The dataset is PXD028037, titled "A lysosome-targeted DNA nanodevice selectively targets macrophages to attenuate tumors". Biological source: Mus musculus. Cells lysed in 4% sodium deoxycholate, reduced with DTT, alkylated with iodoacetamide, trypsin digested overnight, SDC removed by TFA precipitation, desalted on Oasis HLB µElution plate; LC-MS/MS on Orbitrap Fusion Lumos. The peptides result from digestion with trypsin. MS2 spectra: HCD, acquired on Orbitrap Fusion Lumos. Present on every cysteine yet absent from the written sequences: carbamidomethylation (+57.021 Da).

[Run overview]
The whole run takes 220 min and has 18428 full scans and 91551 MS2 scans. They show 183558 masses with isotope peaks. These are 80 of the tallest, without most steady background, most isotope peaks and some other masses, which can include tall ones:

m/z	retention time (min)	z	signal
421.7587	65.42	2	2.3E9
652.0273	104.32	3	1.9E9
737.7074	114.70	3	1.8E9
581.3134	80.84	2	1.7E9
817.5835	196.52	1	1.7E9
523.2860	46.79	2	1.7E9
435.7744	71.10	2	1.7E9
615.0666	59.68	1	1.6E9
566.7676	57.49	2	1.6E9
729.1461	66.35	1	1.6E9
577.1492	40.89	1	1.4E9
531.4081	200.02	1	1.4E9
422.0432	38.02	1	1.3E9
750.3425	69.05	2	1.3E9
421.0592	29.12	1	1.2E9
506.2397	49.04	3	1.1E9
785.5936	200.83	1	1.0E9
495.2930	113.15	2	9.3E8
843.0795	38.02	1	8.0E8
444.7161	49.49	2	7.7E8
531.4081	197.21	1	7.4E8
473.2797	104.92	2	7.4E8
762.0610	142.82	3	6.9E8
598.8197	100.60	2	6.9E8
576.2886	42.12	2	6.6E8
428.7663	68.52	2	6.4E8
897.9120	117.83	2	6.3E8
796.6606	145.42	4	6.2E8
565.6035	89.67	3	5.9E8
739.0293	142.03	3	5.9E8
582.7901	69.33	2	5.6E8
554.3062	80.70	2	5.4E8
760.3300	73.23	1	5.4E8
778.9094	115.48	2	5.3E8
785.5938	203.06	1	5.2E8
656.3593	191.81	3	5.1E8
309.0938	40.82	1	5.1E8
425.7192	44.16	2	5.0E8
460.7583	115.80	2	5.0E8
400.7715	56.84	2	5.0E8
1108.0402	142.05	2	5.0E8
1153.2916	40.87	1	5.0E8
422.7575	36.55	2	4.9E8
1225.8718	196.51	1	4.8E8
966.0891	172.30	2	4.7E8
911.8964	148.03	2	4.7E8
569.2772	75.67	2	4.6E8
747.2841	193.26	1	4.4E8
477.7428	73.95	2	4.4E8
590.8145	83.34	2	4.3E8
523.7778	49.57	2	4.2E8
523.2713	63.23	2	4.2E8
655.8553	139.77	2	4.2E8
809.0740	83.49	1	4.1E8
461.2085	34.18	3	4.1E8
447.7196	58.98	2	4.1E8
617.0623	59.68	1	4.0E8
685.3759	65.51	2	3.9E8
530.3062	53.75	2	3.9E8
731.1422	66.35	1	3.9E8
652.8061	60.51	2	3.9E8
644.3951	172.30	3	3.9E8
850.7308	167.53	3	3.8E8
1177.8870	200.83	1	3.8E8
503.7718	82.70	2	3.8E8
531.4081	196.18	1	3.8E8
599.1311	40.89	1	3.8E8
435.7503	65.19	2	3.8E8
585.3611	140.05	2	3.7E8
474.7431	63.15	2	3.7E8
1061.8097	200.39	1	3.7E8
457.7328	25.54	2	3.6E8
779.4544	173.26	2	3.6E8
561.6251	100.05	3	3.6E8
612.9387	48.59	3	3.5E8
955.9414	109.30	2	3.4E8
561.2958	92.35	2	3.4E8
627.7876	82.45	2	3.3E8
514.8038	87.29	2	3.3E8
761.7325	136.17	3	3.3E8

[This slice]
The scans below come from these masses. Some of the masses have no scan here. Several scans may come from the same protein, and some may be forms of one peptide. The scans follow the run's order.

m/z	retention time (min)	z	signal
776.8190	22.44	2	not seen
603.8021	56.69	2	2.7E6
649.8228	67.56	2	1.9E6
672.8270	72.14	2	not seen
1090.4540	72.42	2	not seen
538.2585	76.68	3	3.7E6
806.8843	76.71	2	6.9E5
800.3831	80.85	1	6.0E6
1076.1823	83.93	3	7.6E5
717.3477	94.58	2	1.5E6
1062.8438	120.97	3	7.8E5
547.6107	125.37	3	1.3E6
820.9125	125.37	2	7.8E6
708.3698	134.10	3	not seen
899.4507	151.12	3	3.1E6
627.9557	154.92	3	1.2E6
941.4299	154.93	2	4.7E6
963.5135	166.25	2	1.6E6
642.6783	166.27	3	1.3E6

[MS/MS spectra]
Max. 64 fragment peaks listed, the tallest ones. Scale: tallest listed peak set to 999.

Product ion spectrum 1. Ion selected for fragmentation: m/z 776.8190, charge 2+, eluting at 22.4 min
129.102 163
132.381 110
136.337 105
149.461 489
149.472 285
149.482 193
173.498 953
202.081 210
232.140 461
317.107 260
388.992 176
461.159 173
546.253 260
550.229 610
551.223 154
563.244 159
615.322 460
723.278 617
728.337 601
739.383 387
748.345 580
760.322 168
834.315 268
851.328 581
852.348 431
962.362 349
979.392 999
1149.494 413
Proposed peptide: SNDSGIQQCSEDGR, secure, 99%
Protein: Arf-GAP with coiled-coil, ANK repeat and PH domain-containing protein 2 (Acap2, Q6ZQK5)
Peak assignments: b2 = 202.081 | y2 = 232.140 | b3 = 317.107 | b5 = 461.159 | y5 = 563.244 | y6 = 723.278 | y7-NH3 = 834.315 | y7 = 851.328 | y8-NH3 = 962.362 | y8 = 979.392 | y10 = 1149.494

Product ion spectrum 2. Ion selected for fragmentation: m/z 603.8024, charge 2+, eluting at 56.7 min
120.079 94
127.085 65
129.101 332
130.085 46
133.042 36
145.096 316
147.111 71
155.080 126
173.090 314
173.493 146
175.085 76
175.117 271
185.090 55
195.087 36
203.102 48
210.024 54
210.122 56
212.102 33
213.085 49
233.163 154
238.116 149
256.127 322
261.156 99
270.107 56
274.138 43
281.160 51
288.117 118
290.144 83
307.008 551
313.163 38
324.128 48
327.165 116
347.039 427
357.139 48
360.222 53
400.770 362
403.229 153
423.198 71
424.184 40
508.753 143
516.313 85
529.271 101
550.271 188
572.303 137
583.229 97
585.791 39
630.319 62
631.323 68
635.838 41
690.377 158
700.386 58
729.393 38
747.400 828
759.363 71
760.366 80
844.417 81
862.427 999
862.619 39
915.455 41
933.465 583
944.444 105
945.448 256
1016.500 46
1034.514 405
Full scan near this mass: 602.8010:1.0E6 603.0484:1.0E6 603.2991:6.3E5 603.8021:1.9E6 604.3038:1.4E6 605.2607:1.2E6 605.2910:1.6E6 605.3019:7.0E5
Proposed peptide: ATTADGSSILDR, secure, 99%
Protein: COP9 signalosome complex subunit 4 (Cops4, O88544)
Peak assignments: a2 = 145.096 | b2-H2O = 155.080 | b2 = 173.090 | y1 = 175.117 | TT-H2O internal = 185.090 | TT internal = 203.102 | b3-H2O = 256.127 | TAD-H2O internal = 270.107 | b3 = 274.138 | TAD internal = 288.117 | y2 = 290.144 | b4-H2O = 327.165 | y3 = 403.229 | y8-NH3^2 = 423.198 | y10-H2O^2 = 508.753 | y4 = 516.313 | y6 = 690.377 | y7-H2O = 729.393 | y7 = 747.400 | y8-H2O = 844.417 | y8 = 862.427 | y9-H2O = 915.455 | y9 = 933.465 | y10-H2O = 1016.500 | y10 = 1034.514

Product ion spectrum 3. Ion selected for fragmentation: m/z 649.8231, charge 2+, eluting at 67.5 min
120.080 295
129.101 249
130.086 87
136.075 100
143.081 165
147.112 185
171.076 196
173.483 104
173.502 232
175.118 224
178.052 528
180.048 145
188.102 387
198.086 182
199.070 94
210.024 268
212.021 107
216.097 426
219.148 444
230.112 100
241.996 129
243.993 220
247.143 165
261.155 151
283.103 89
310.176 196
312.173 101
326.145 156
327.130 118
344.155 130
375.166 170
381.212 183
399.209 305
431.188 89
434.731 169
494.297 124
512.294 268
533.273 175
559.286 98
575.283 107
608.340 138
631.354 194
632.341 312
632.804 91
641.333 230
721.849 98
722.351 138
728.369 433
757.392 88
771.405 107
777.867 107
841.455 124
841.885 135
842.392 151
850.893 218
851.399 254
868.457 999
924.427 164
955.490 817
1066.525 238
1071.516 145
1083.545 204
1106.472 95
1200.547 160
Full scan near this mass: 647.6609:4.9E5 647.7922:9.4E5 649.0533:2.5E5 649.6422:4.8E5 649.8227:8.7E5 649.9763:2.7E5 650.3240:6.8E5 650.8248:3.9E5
Proposed peptide: NTQSPYNLAYK, secure, 99%
Protein: Renin receptor (Atp6ap2, Q9CYN9)
Peak assignments: y1-H2O = 129.101 | y1-NH3 = 130.086 | Y immonium = 136.075 | y1 = 147.112 | a2 = 188.102 | b2-H2O = 198.086 | b2-NH3 = 199.070 | b2 = 216.097 | y2 = 310.176 | b3-H2O = 326.145 | b3-NH3 = 327.130 | b3 = 344.155 | PYN internal = 375.166 | y3 = 381.212 | b4 = 431.188 | y7^2 = 434.731 | y4 = 494.297 | y9-H2O^2 = 533.273 | PYNLA internal = 559.286 | y5 = 608.340 | PYNLAY internal = 722.351 | y6 = 771.405 | y7 = 868.457 | y8 = 955.490 | y9-NH3 = 1066.525 | y9 = 1083.545

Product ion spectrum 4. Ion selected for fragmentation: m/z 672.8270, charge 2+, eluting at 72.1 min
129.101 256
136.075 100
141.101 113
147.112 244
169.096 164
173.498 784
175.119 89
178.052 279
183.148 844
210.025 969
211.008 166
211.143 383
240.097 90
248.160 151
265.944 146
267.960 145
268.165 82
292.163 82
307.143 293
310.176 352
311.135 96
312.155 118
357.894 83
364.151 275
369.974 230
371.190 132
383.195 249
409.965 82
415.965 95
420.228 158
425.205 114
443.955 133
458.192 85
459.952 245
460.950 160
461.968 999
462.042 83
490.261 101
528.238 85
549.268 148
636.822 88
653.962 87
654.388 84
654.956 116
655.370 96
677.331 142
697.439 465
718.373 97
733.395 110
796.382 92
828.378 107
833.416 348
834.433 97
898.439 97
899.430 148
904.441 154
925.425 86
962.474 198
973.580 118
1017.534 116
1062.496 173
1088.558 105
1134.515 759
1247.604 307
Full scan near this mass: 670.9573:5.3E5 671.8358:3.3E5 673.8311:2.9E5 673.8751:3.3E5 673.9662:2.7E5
Proposed peptide: PLGDEGVQELCK, secure, 99%
Protein: Ribonuclease inhibitor (Rnh1, Q91VI7)
Peak assignments: y1-H2O = 129.101 | y1 = 147.112 | a2 = 183.148 | b2 = 211.143 | b3 = 268.165 | y2 = 307.143 | QEL internal = 371.190 | b4 = 383.195 | y3 = 420.228 | y4 = 549.268 | y5 = 677.331 | b8 = 796.382 | y7 = 833.416 | b9 = 925.425 | y8 = 962.474 | y10 = 1134.515 | y11 = 1247.604

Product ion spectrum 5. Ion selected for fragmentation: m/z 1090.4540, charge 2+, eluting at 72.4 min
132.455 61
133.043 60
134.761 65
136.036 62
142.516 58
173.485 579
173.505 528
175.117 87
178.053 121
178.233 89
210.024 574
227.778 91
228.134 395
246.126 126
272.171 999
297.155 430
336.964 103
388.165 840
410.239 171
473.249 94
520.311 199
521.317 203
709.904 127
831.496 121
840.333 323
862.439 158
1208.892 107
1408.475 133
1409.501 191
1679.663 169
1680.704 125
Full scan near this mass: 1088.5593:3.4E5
Proposed peptide: VQCIPGNTSCCDCGLADPR, probable, 90%
Protein: Arf-GAP with coiled-coil, ANK repeat and PH domain-containing protein 2 (Acap2, Q6ZQK5)
Peak assignments: C(cam) immonium = 133.043 | y1 = 175.117 | b2 = 228.134 | y2 = 272.171 | b3 = 388.165 | y15^2 = 840.333 | y15 = 1679.663

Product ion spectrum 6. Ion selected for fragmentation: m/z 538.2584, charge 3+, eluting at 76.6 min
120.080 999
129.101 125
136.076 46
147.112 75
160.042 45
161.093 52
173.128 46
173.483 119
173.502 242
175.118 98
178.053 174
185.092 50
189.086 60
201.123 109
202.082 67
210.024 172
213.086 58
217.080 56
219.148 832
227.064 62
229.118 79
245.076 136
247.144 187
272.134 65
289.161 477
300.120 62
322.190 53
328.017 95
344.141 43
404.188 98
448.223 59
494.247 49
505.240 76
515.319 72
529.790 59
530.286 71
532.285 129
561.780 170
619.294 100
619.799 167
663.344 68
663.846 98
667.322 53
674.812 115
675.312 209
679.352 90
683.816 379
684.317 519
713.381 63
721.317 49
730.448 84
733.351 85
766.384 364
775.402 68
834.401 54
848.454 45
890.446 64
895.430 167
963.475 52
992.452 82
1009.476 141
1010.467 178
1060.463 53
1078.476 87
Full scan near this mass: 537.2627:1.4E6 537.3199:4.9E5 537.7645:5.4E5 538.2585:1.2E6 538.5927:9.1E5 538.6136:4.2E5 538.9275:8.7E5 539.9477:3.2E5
Proposed peptide: FVEDLNESFKDNR, secure, 99%
Protein: Protein disulfide-isomerase TMX3 (Tmx3, Q8BXZ1)
Peak assignments: F immonium = 120.080 | y1 = 175.118 | ES-CO internal = 189.086 | VE-CO internal = 201.123 | ES internal = 217.080 | a2 = 219.148 | ED-H2O internal = 227.064 | VE internal = 229.118 | ED internal = 245.076 | b2 = 247.144 | y2-NH3 = 272.134 | y2 = 289.161 | y3 = 404.188 | y7^2 = 448.223 | y8^2 = 505.240 | y4 = 532.285 | y9^2 = 561.780 | y10^2 = 619.294 | y11-H2O^2 = 674.812 | y5 = 679.352 | y11^2 = 683.816 | y11^2 13C = 684.317 | y12^2 = 733.351 | y6 = 766.384 | y7 = 895.430 | y8-NH3 = 992.452 | y8 = 1009.476

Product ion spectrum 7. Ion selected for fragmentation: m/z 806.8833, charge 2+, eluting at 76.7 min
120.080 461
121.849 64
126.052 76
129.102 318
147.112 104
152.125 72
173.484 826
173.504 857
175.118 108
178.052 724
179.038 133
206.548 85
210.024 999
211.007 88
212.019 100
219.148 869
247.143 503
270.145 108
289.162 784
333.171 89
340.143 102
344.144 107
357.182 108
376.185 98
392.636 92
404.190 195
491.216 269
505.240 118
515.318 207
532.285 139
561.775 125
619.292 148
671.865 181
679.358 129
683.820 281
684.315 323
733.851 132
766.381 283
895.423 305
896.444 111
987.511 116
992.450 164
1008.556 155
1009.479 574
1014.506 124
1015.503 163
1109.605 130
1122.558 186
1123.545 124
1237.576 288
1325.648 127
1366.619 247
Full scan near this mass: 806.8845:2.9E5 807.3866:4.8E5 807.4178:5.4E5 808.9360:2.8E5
The same neutral mass as scan 6, in a different charge state and at about the same time. The peaks in common include that scan's y5, y6, y7, y8, y8^2, y9^2, y10^2 and y11^2.
Proposed peptide: FVEDLNESFKDNR, secure, 99%
Protein: Protein disulfide-isomerase TMX3 (Tmx3, Q8BXZ1)
Peak assignments: F immonium = 120.080 | y1 = 175.118 | a2 = 219.148 | b2 = 247.143 | y2 = 289.162 | VED internal = 344.144 | b3 = 376.185 | y3 = 404.190 | b4 = 491.216 | y8^2 = 505.240 | y4 = 532.285 | y9^2 = 561.775 | y10^2 = 619.292 | y5 = 679.358 | y11^2 = 683.820 | y6 = 766.381 | y7 = 895.423 | y8-NH3 = 992.450 | y8 = 1009.479 | y9 = 1122.558 | y10 = 1237.576 | y11 = 1366.619

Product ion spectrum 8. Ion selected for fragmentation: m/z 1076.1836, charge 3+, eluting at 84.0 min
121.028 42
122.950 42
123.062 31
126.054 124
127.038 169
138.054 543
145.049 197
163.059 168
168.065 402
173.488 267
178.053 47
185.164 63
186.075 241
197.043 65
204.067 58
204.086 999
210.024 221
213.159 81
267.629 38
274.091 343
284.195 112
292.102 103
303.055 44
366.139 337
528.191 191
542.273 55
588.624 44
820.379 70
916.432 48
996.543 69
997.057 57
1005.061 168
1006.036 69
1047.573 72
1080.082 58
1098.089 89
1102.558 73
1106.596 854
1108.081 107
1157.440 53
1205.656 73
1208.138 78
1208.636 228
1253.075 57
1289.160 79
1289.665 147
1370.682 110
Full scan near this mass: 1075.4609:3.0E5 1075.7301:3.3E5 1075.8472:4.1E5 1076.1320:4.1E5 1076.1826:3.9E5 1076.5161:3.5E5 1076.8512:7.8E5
Proposed peptide: no reliable match

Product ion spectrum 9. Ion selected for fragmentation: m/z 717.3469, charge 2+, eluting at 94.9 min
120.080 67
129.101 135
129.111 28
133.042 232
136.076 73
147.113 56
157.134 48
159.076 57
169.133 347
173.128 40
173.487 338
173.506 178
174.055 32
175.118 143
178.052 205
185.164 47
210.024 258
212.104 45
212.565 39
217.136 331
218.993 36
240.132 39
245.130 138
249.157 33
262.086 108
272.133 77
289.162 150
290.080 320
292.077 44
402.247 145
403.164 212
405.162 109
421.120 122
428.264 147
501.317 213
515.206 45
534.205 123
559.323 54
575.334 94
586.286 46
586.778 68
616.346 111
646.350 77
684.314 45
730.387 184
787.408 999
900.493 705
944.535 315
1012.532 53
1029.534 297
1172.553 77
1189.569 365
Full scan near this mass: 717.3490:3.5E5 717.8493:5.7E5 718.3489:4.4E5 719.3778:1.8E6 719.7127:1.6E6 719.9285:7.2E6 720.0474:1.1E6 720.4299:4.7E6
Proposed peptide: LMCELGNDVINR, secure, 99%
Protein: Arf-GAP with coiled-coil, ANK repeat and PH domain-containing protein 2 (Acap2, Q6ZQK5)
Peak assignments: C(cam) immonium = 133.042 | y1 = 175.118 | a2 = 217.136 | b2 = 245.130 | CE-CO internal = 262.086 | y2-NH3 = 272.133 | y2 = 289.162 | CE internal = 290.080 | MC internal = 292.077 | y3 = 402.247 | CEL internal = 403.164 | b3 = 405.162 | MCE internal = 421.120 | y4 = 501.317 | b4 = 534.205 | y10-H2O^2 = 586.286 | y10-NH3^2 = 586.778 | y5 = 616.346 | y6 = 730.387 | y7 = 787.408 | y8 = 900.493 | y9 = 1029.534 | y10-NH3 = 1172.553 | y10 = 1189.569

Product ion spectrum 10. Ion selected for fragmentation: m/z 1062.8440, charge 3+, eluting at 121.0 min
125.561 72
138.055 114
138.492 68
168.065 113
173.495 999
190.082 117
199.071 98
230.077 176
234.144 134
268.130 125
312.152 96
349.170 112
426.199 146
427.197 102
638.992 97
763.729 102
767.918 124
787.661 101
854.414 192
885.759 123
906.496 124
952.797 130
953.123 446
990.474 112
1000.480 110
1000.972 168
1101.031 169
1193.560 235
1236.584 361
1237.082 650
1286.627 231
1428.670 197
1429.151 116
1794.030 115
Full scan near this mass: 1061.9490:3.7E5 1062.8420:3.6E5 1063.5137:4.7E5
Proposed peptide: ESLPSTVSANSLYEPEGERQESSVFLDSK as its M+1 isotope, uncertain, 60%; else none of these, uncertain, 40%
Protein: Arf-GAP with coiled-coil, ANK repeat and PH domain-containing protein 2 (Acap2, Q6ZQK5), if the peptide is right
Peak assignments: b2-H2O = 199.071 | y2 = 234.144 | b3-H2O = 312.152 | y3 = 349.170 | y15^2 = 854.414 | y17^2 = 1000.480 | y22^2 = 1236.584 | y22^2 13C = 1237.082 | y26^2 = 1428.670

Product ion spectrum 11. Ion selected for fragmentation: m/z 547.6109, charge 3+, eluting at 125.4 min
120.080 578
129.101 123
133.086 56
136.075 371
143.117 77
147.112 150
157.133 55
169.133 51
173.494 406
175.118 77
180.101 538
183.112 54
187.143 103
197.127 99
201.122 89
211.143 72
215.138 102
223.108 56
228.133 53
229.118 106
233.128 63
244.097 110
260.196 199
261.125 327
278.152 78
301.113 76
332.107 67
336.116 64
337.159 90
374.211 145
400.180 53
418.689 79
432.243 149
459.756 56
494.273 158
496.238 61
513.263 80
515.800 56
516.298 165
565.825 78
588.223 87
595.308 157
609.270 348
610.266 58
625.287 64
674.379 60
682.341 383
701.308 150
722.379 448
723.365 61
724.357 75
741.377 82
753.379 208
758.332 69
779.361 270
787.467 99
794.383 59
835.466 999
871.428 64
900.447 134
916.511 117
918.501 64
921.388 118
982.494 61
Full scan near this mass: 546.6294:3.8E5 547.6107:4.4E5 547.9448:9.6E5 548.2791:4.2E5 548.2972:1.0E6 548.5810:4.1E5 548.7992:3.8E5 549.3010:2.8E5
Proposed peptide: LNEGVVEFASYGDLK, secure, 99%
Protein: Serine/arginine-rich splicing factor 5 (Srsf5, O35326)
Peak assignments: F immonium = 120.080 | y1-H2O = 129.101 | Y immonium = 136.075 | y1 = 147.112 | b2 = 228.133 | y2 = 260.196 | NEG internal = 301.113 | YGD internal = 336.116 | NEGV internal = 400.180 | y4 = 432.243 | b5-NH3 = 496.238 | b5 = 513.263 | y5 = 595.308 | y6 = 682.341 | b7-H2O = 723.365 | b7-NH3 = 724.357 | b7 = 741.377 | y7 = 753.379 | b8-NH3 = 871.428 | y8 = 900.447
Looks chimeric with: LM[Oxidation]LLDATFR [z=2] - y1 = 175.118 | b2 = 261.125 | b3 = 374.211 | y4 = 494.273 | y6 = 722.379 | y7 = 835.466 | y8 = 982.494

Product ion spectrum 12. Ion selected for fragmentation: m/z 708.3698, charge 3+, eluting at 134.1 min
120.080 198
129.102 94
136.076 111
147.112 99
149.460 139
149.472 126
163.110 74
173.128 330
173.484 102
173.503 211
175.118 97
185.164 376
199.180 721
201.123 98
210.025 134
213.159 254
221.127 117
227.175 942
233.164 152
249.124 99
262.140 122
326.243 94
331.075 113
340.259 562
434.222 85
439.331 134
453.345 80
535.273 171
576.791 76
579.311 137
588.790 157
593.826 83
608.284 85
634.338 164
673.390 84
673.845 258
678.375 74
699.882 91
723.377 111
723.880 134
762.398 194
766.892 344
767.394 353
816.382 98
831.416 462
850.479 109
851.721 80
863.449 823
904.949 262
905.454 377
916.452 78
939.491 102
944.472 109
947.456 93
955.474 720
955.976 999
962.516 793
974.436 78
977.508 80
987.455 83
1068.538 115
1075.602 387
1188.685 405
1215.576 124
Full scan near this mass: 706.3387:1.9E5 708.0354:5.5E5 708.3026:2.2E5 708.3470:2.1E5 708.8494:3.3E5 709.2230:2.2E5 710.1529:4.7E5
Proposed peptide: no reliable match

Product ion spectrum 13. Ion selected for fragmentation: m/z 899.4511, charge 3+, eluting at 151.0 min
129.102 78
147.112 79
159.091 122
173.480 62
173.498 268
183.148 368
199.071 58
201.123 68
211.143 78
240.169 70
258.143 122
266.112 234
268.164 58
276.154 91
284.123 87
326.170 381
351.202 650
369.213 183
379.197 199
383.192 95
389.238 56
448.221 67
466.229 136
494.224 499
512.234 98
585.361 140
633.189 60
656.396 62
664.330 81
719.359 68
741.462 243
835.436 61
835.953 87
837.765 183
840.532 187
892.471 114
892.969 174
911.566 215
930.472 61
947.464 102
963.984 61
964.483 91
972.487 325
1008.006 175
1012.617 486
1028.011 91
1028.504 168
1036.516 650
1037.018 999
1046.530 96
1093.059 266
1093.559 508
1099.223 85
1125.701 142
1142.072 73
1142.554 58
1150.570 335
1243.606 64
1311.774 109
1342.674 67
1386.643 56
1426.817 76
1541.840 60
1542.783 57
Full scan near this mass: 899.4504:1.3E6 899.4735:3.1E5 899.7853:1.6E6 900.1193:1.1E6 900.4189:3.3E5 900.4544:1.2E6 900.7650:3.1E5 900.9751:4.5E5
Proposed peptide: EGPIDLGACNQDDWITAVRPVIEK, secure, 99%
Protein: Ubiquitin carboxyl-terminal hydrolase isozyme L5 (Uchl5, Q9WUP7)
Peak assignments: y1-H2O = 129.102 | y1 = 147.112 | W immonium = 159.091 | PI-CO internal = 183.148 | PI internal = 211.143 | y2-H2O = 258.143 | b3-H2O = 266.112 | GPI internal = 268.164 | y2 = 276.154 | b3 = 284.123 | PID internal = 326.170 | b4-H2O = 379.197 | GPID internal = 383.192 | y3 = 389.238 | b5-H2O = 494.224 | b5 = 512.234 | y5 = 585.361 | y11^2 = 656.396 | b7-H2O = 664.330 | y6 = 741.462 | y7 = 840.532 | y15^2 = 892.471 | y15^2 13C = 892.969 | y8 = 911.566 | y16-NH3^2 = 963.984 | y16-NH3^2 13C = 964.483 | y16^2 = 972.487 | y17^2 = 1008.006 | y9 = 1012.617 | y18-NH3^2 = 1028.011 | y18-NH3^2 13C = 1028.504 | y18^2 = 1036.516 | y18^2 13C = 1037.018 | y19^2 = 1093.059 | y19^2 13C = 1093.559 | y10 = 1125.701 | y20^2 = 1150.570 | y11 = 1311.774 | y12 = 1426.817 | y13 = 1541.840

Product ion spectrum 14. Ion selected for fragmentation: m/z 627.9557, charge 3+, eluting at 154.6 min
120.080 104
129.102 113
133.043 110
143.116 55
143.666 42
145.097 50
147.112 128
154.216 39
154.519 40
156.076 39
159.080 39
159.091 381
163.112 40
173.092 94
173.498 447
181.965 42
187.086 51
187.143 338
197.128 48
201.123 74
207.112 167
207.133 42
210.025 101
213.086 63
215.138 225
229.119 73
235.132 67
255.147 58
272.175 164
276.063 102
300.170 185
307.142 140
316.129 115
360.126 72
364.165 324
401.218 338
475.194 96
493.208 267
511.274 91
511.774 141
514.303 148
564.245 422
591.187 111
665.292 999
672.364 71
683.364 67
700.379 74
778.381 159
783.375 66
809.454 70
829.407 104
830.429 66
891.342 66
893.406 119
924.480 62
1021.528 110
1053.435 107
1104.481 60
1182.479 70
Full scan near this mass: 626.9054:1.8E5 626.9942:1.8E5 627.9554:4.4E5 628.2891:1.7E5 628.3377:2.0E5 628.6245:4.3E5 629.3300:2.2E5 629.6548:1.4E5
Proposed peptide: TLWLWECDITAEGCK, secure, 99%
Protein: Ribonuclease inhibitor (Rnh1, Q91VI7)
Peak assignments: y1-H2O = 129.102 | C(cam) immonium = 133.043 | TA-CO internal = 145.097 | y1 = 147.112 | W immonium = 159.091 | TA internal = 173.092 | a2 = 187.143 | b2-H2O = 197.128 | DI-CO internal = 201.123 | b2 = 215.138 | DI internal = 229.119 | LW-CO internal = 272.175 | CD internal = 276.063 | LW internal = 300.170 | y2 = 307.142 | WE internal = 316.129 | y3 = 364.165 | b3 = 401.218 | y4-H2O = 475.194 | y4 = 493.208 | b4 = 514.303 | y5 = 564.245 | WECD internal = 591.187 | y6 = 665.292 | b5 = 700.379 | y7 = 778.381 | y8 = 893.406 | y9 = 1053.435 | b8 = 1104.481 | y10 = 1182.479

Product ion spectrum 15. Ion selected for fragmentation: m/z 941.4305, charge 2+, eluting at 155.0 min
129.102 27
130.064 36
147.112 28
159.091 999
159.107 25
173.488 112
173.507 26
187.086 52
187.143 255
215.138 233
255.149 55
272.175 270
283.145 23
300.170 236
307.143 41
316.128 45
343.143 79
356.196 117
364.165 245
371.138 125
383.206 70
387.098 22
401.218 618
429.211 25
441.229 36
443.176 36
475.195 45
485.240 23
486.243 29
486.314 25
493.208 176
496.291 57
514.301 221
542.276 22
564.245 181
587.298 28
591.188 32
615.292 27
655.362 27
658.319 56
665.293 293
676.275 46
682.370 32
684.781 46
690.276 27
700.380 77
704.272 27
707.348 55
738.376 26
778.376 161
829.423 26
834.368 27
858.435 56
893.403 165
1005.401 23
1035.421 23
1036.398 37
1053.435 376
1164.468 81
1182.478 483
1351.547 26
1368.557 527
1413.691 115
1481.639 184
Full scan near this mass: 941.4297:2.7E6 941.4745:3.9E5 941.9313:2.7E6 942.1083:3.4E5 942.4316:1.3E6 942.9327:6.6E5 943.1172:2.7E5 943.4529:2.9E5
Same neutral mass as scan 14, at another charge and at about the same time. The peaks in common include scan 14's y3, y4, y5, y6, y7, y8, y9 and y10.
Proposed peptide: TLWLWECDITAEGCK, secure, 99%
Protein: Ribonuclease inhibitor (Rnh1, Q91VI7)
Peak assignments: y1-H2O = 129.102 | y1 = 147.112 | W immonium = 159.091 | a2 = 187.143 | b2 = 215.138 | LW-CO internal = 272.175 | LW internal = 300.170 | y2 = 307.143 | WE internal = 316.128 | y3 = 364.165 | b3-H2O = 383.206 | b3 = 401.218 | LWE internal = 429.211 | y4-H2O = 475.195 | y4 = 493.208 | b4-H2O = 496.291 | b4 = 514.301 | y5 = 564.245 | WECD internal = 591.188 | WLWE internal = 615.292 | y6 = 665.293 | b5-H2O = 682.370 | y11^2 = 684.781 | b5 = 700.380 | y7 = 778.376 | b6 = 829.423 | y13^2 = 834.368 | y8 = 893.403 | y9-H2O = 1035.421 | y9-NH3 = 1036.398 | y9 = 1053.435 | y10-H2O = 1164.468 | y10 = 1182.478 | y11 = 1368.557 | y12 = 1481.639

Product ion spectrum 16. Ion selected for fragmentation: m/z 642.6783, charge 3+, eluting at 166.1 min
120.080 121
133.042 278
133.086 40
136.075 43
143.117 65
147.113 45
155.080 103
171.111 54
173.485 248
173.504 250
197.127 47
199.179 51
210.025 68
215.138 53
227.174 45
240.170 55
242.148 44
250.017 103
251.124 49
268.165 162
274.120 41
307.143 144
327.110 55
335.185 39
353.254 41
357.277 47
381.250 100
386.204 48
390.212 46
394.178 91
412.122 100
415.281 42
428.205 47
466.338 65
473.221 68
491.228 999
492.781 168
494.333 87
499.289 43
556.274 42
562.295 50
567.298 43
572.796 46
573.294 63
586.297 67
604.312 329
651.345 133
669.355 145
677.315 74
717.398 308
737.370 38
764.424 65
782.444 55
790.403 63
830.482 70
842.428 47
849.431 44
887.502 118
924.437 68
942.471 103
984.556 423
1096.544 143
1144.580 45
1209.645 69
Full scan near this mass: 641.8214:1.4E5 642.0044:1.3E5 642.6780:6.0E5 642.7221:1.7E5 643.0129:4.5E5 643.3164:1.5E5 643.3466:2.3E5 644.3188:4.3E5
Proposed peptide: LGN[Deamidated]AGIAALCPGLLLPSCK, probable, 90%
Protein: Ribonuclease inhibitor (Rnh1, Q91VI7)
Peak assignments: C(cam) immonium = 133.042 | a2 = 143.117 | y1 = 147.113 | PG internal = 155.080 | b2 = 171.111 | LL-CO internal = 199.179 | LL internal = 227.174 | AGI internal = 242.148 | PGL internal = 268.165 | LC internal = 274.120 | y2 = 307.143 | PGLL internal = 381.250 | y3 = 394.178 | y4-H2O = 473.221 | y4 = 491.228 | y9^2 = 492.781 | PGLLL internal = 494.333 | y10^2 = 572.796 | y10^2 13C = 573.294 | y5-H2O = 586.297 | y5 = 604.312 | b8-H2O = 651.345 | b8 = 669.355 | y6 = 717.398 | b9-H2O = 764.424 | b9 = 782.444 | y7 = 830.482 | y8 = 887.502 | b10 = 942.471 | y9 = 984.556 | b12 = 1096.544 | y10 = 1144.580

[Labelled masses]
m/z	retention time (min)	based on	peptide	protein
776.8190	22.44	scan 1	SNDSGIQQCSEDGR	Acap2
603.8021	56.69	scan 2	ATTADGSSILDR	Cops4
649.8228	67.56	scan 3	NTQSPYNLAYK	Atp6ap2
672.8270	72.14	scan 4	PLGDEGVQELCK	Rnh1
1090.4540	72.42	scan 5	VQCIPGNTSCCDCGLADPR	Acap2
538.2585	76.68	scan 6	FVEDLNESFKDNR	Tmx3
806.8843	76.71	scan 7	FVEDLNESFKDNR	Tmx3
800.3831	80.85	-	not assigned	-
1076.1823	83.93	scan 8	not assigned	-
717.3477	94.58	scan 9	LMCELGNDVINR	Acap2
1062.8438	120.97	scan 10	ESLPSTVSANSLYEPEGERQESSVFLDSK as its M+1 isotope (uncertain)	Acap2, if the peptide is right
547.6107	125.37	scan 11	LNEGVVEFASYGDLK	Srsf5
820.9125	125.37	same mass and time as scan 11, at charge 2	LNEGVVEFASYGDLK	Srsf5
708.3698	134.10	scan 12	not assigned	-
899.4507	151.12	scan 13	EGPIDLGACNQDDWITAVRPVIEK	Uchl5
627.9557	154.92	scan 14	TLWLWECDITAEGCK	Rnh1
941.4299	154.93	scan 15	TLWLWECDITAEGCK	Rnh1
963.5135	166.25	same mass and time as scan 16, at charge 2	LGN[Deamidated]AGIAALCPGLLLPSCK	Rnh1
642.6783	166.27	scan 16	LGN[Deamidated]AGIAALCPGLLLPSCK	Rnh1

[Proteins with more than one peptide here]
- Scans 1, 5 and 9: 3 peptides of Arf-GAP with coiled-coil, ANK repeat and PH domain-containing protein 2 (Acap2, Q6ZQK5). These scans cover residues 405-423, 466-477 and 552-565 of its 770 residues. Scan 10 may belong here too.
- Scans 4, 14, 15 and 16: 3 peptides of Ribonuclease inhibitor (Rnh1, Q91VI7). These scans cover residues 234-252, 255-269 and 347-358 of its 456 residues.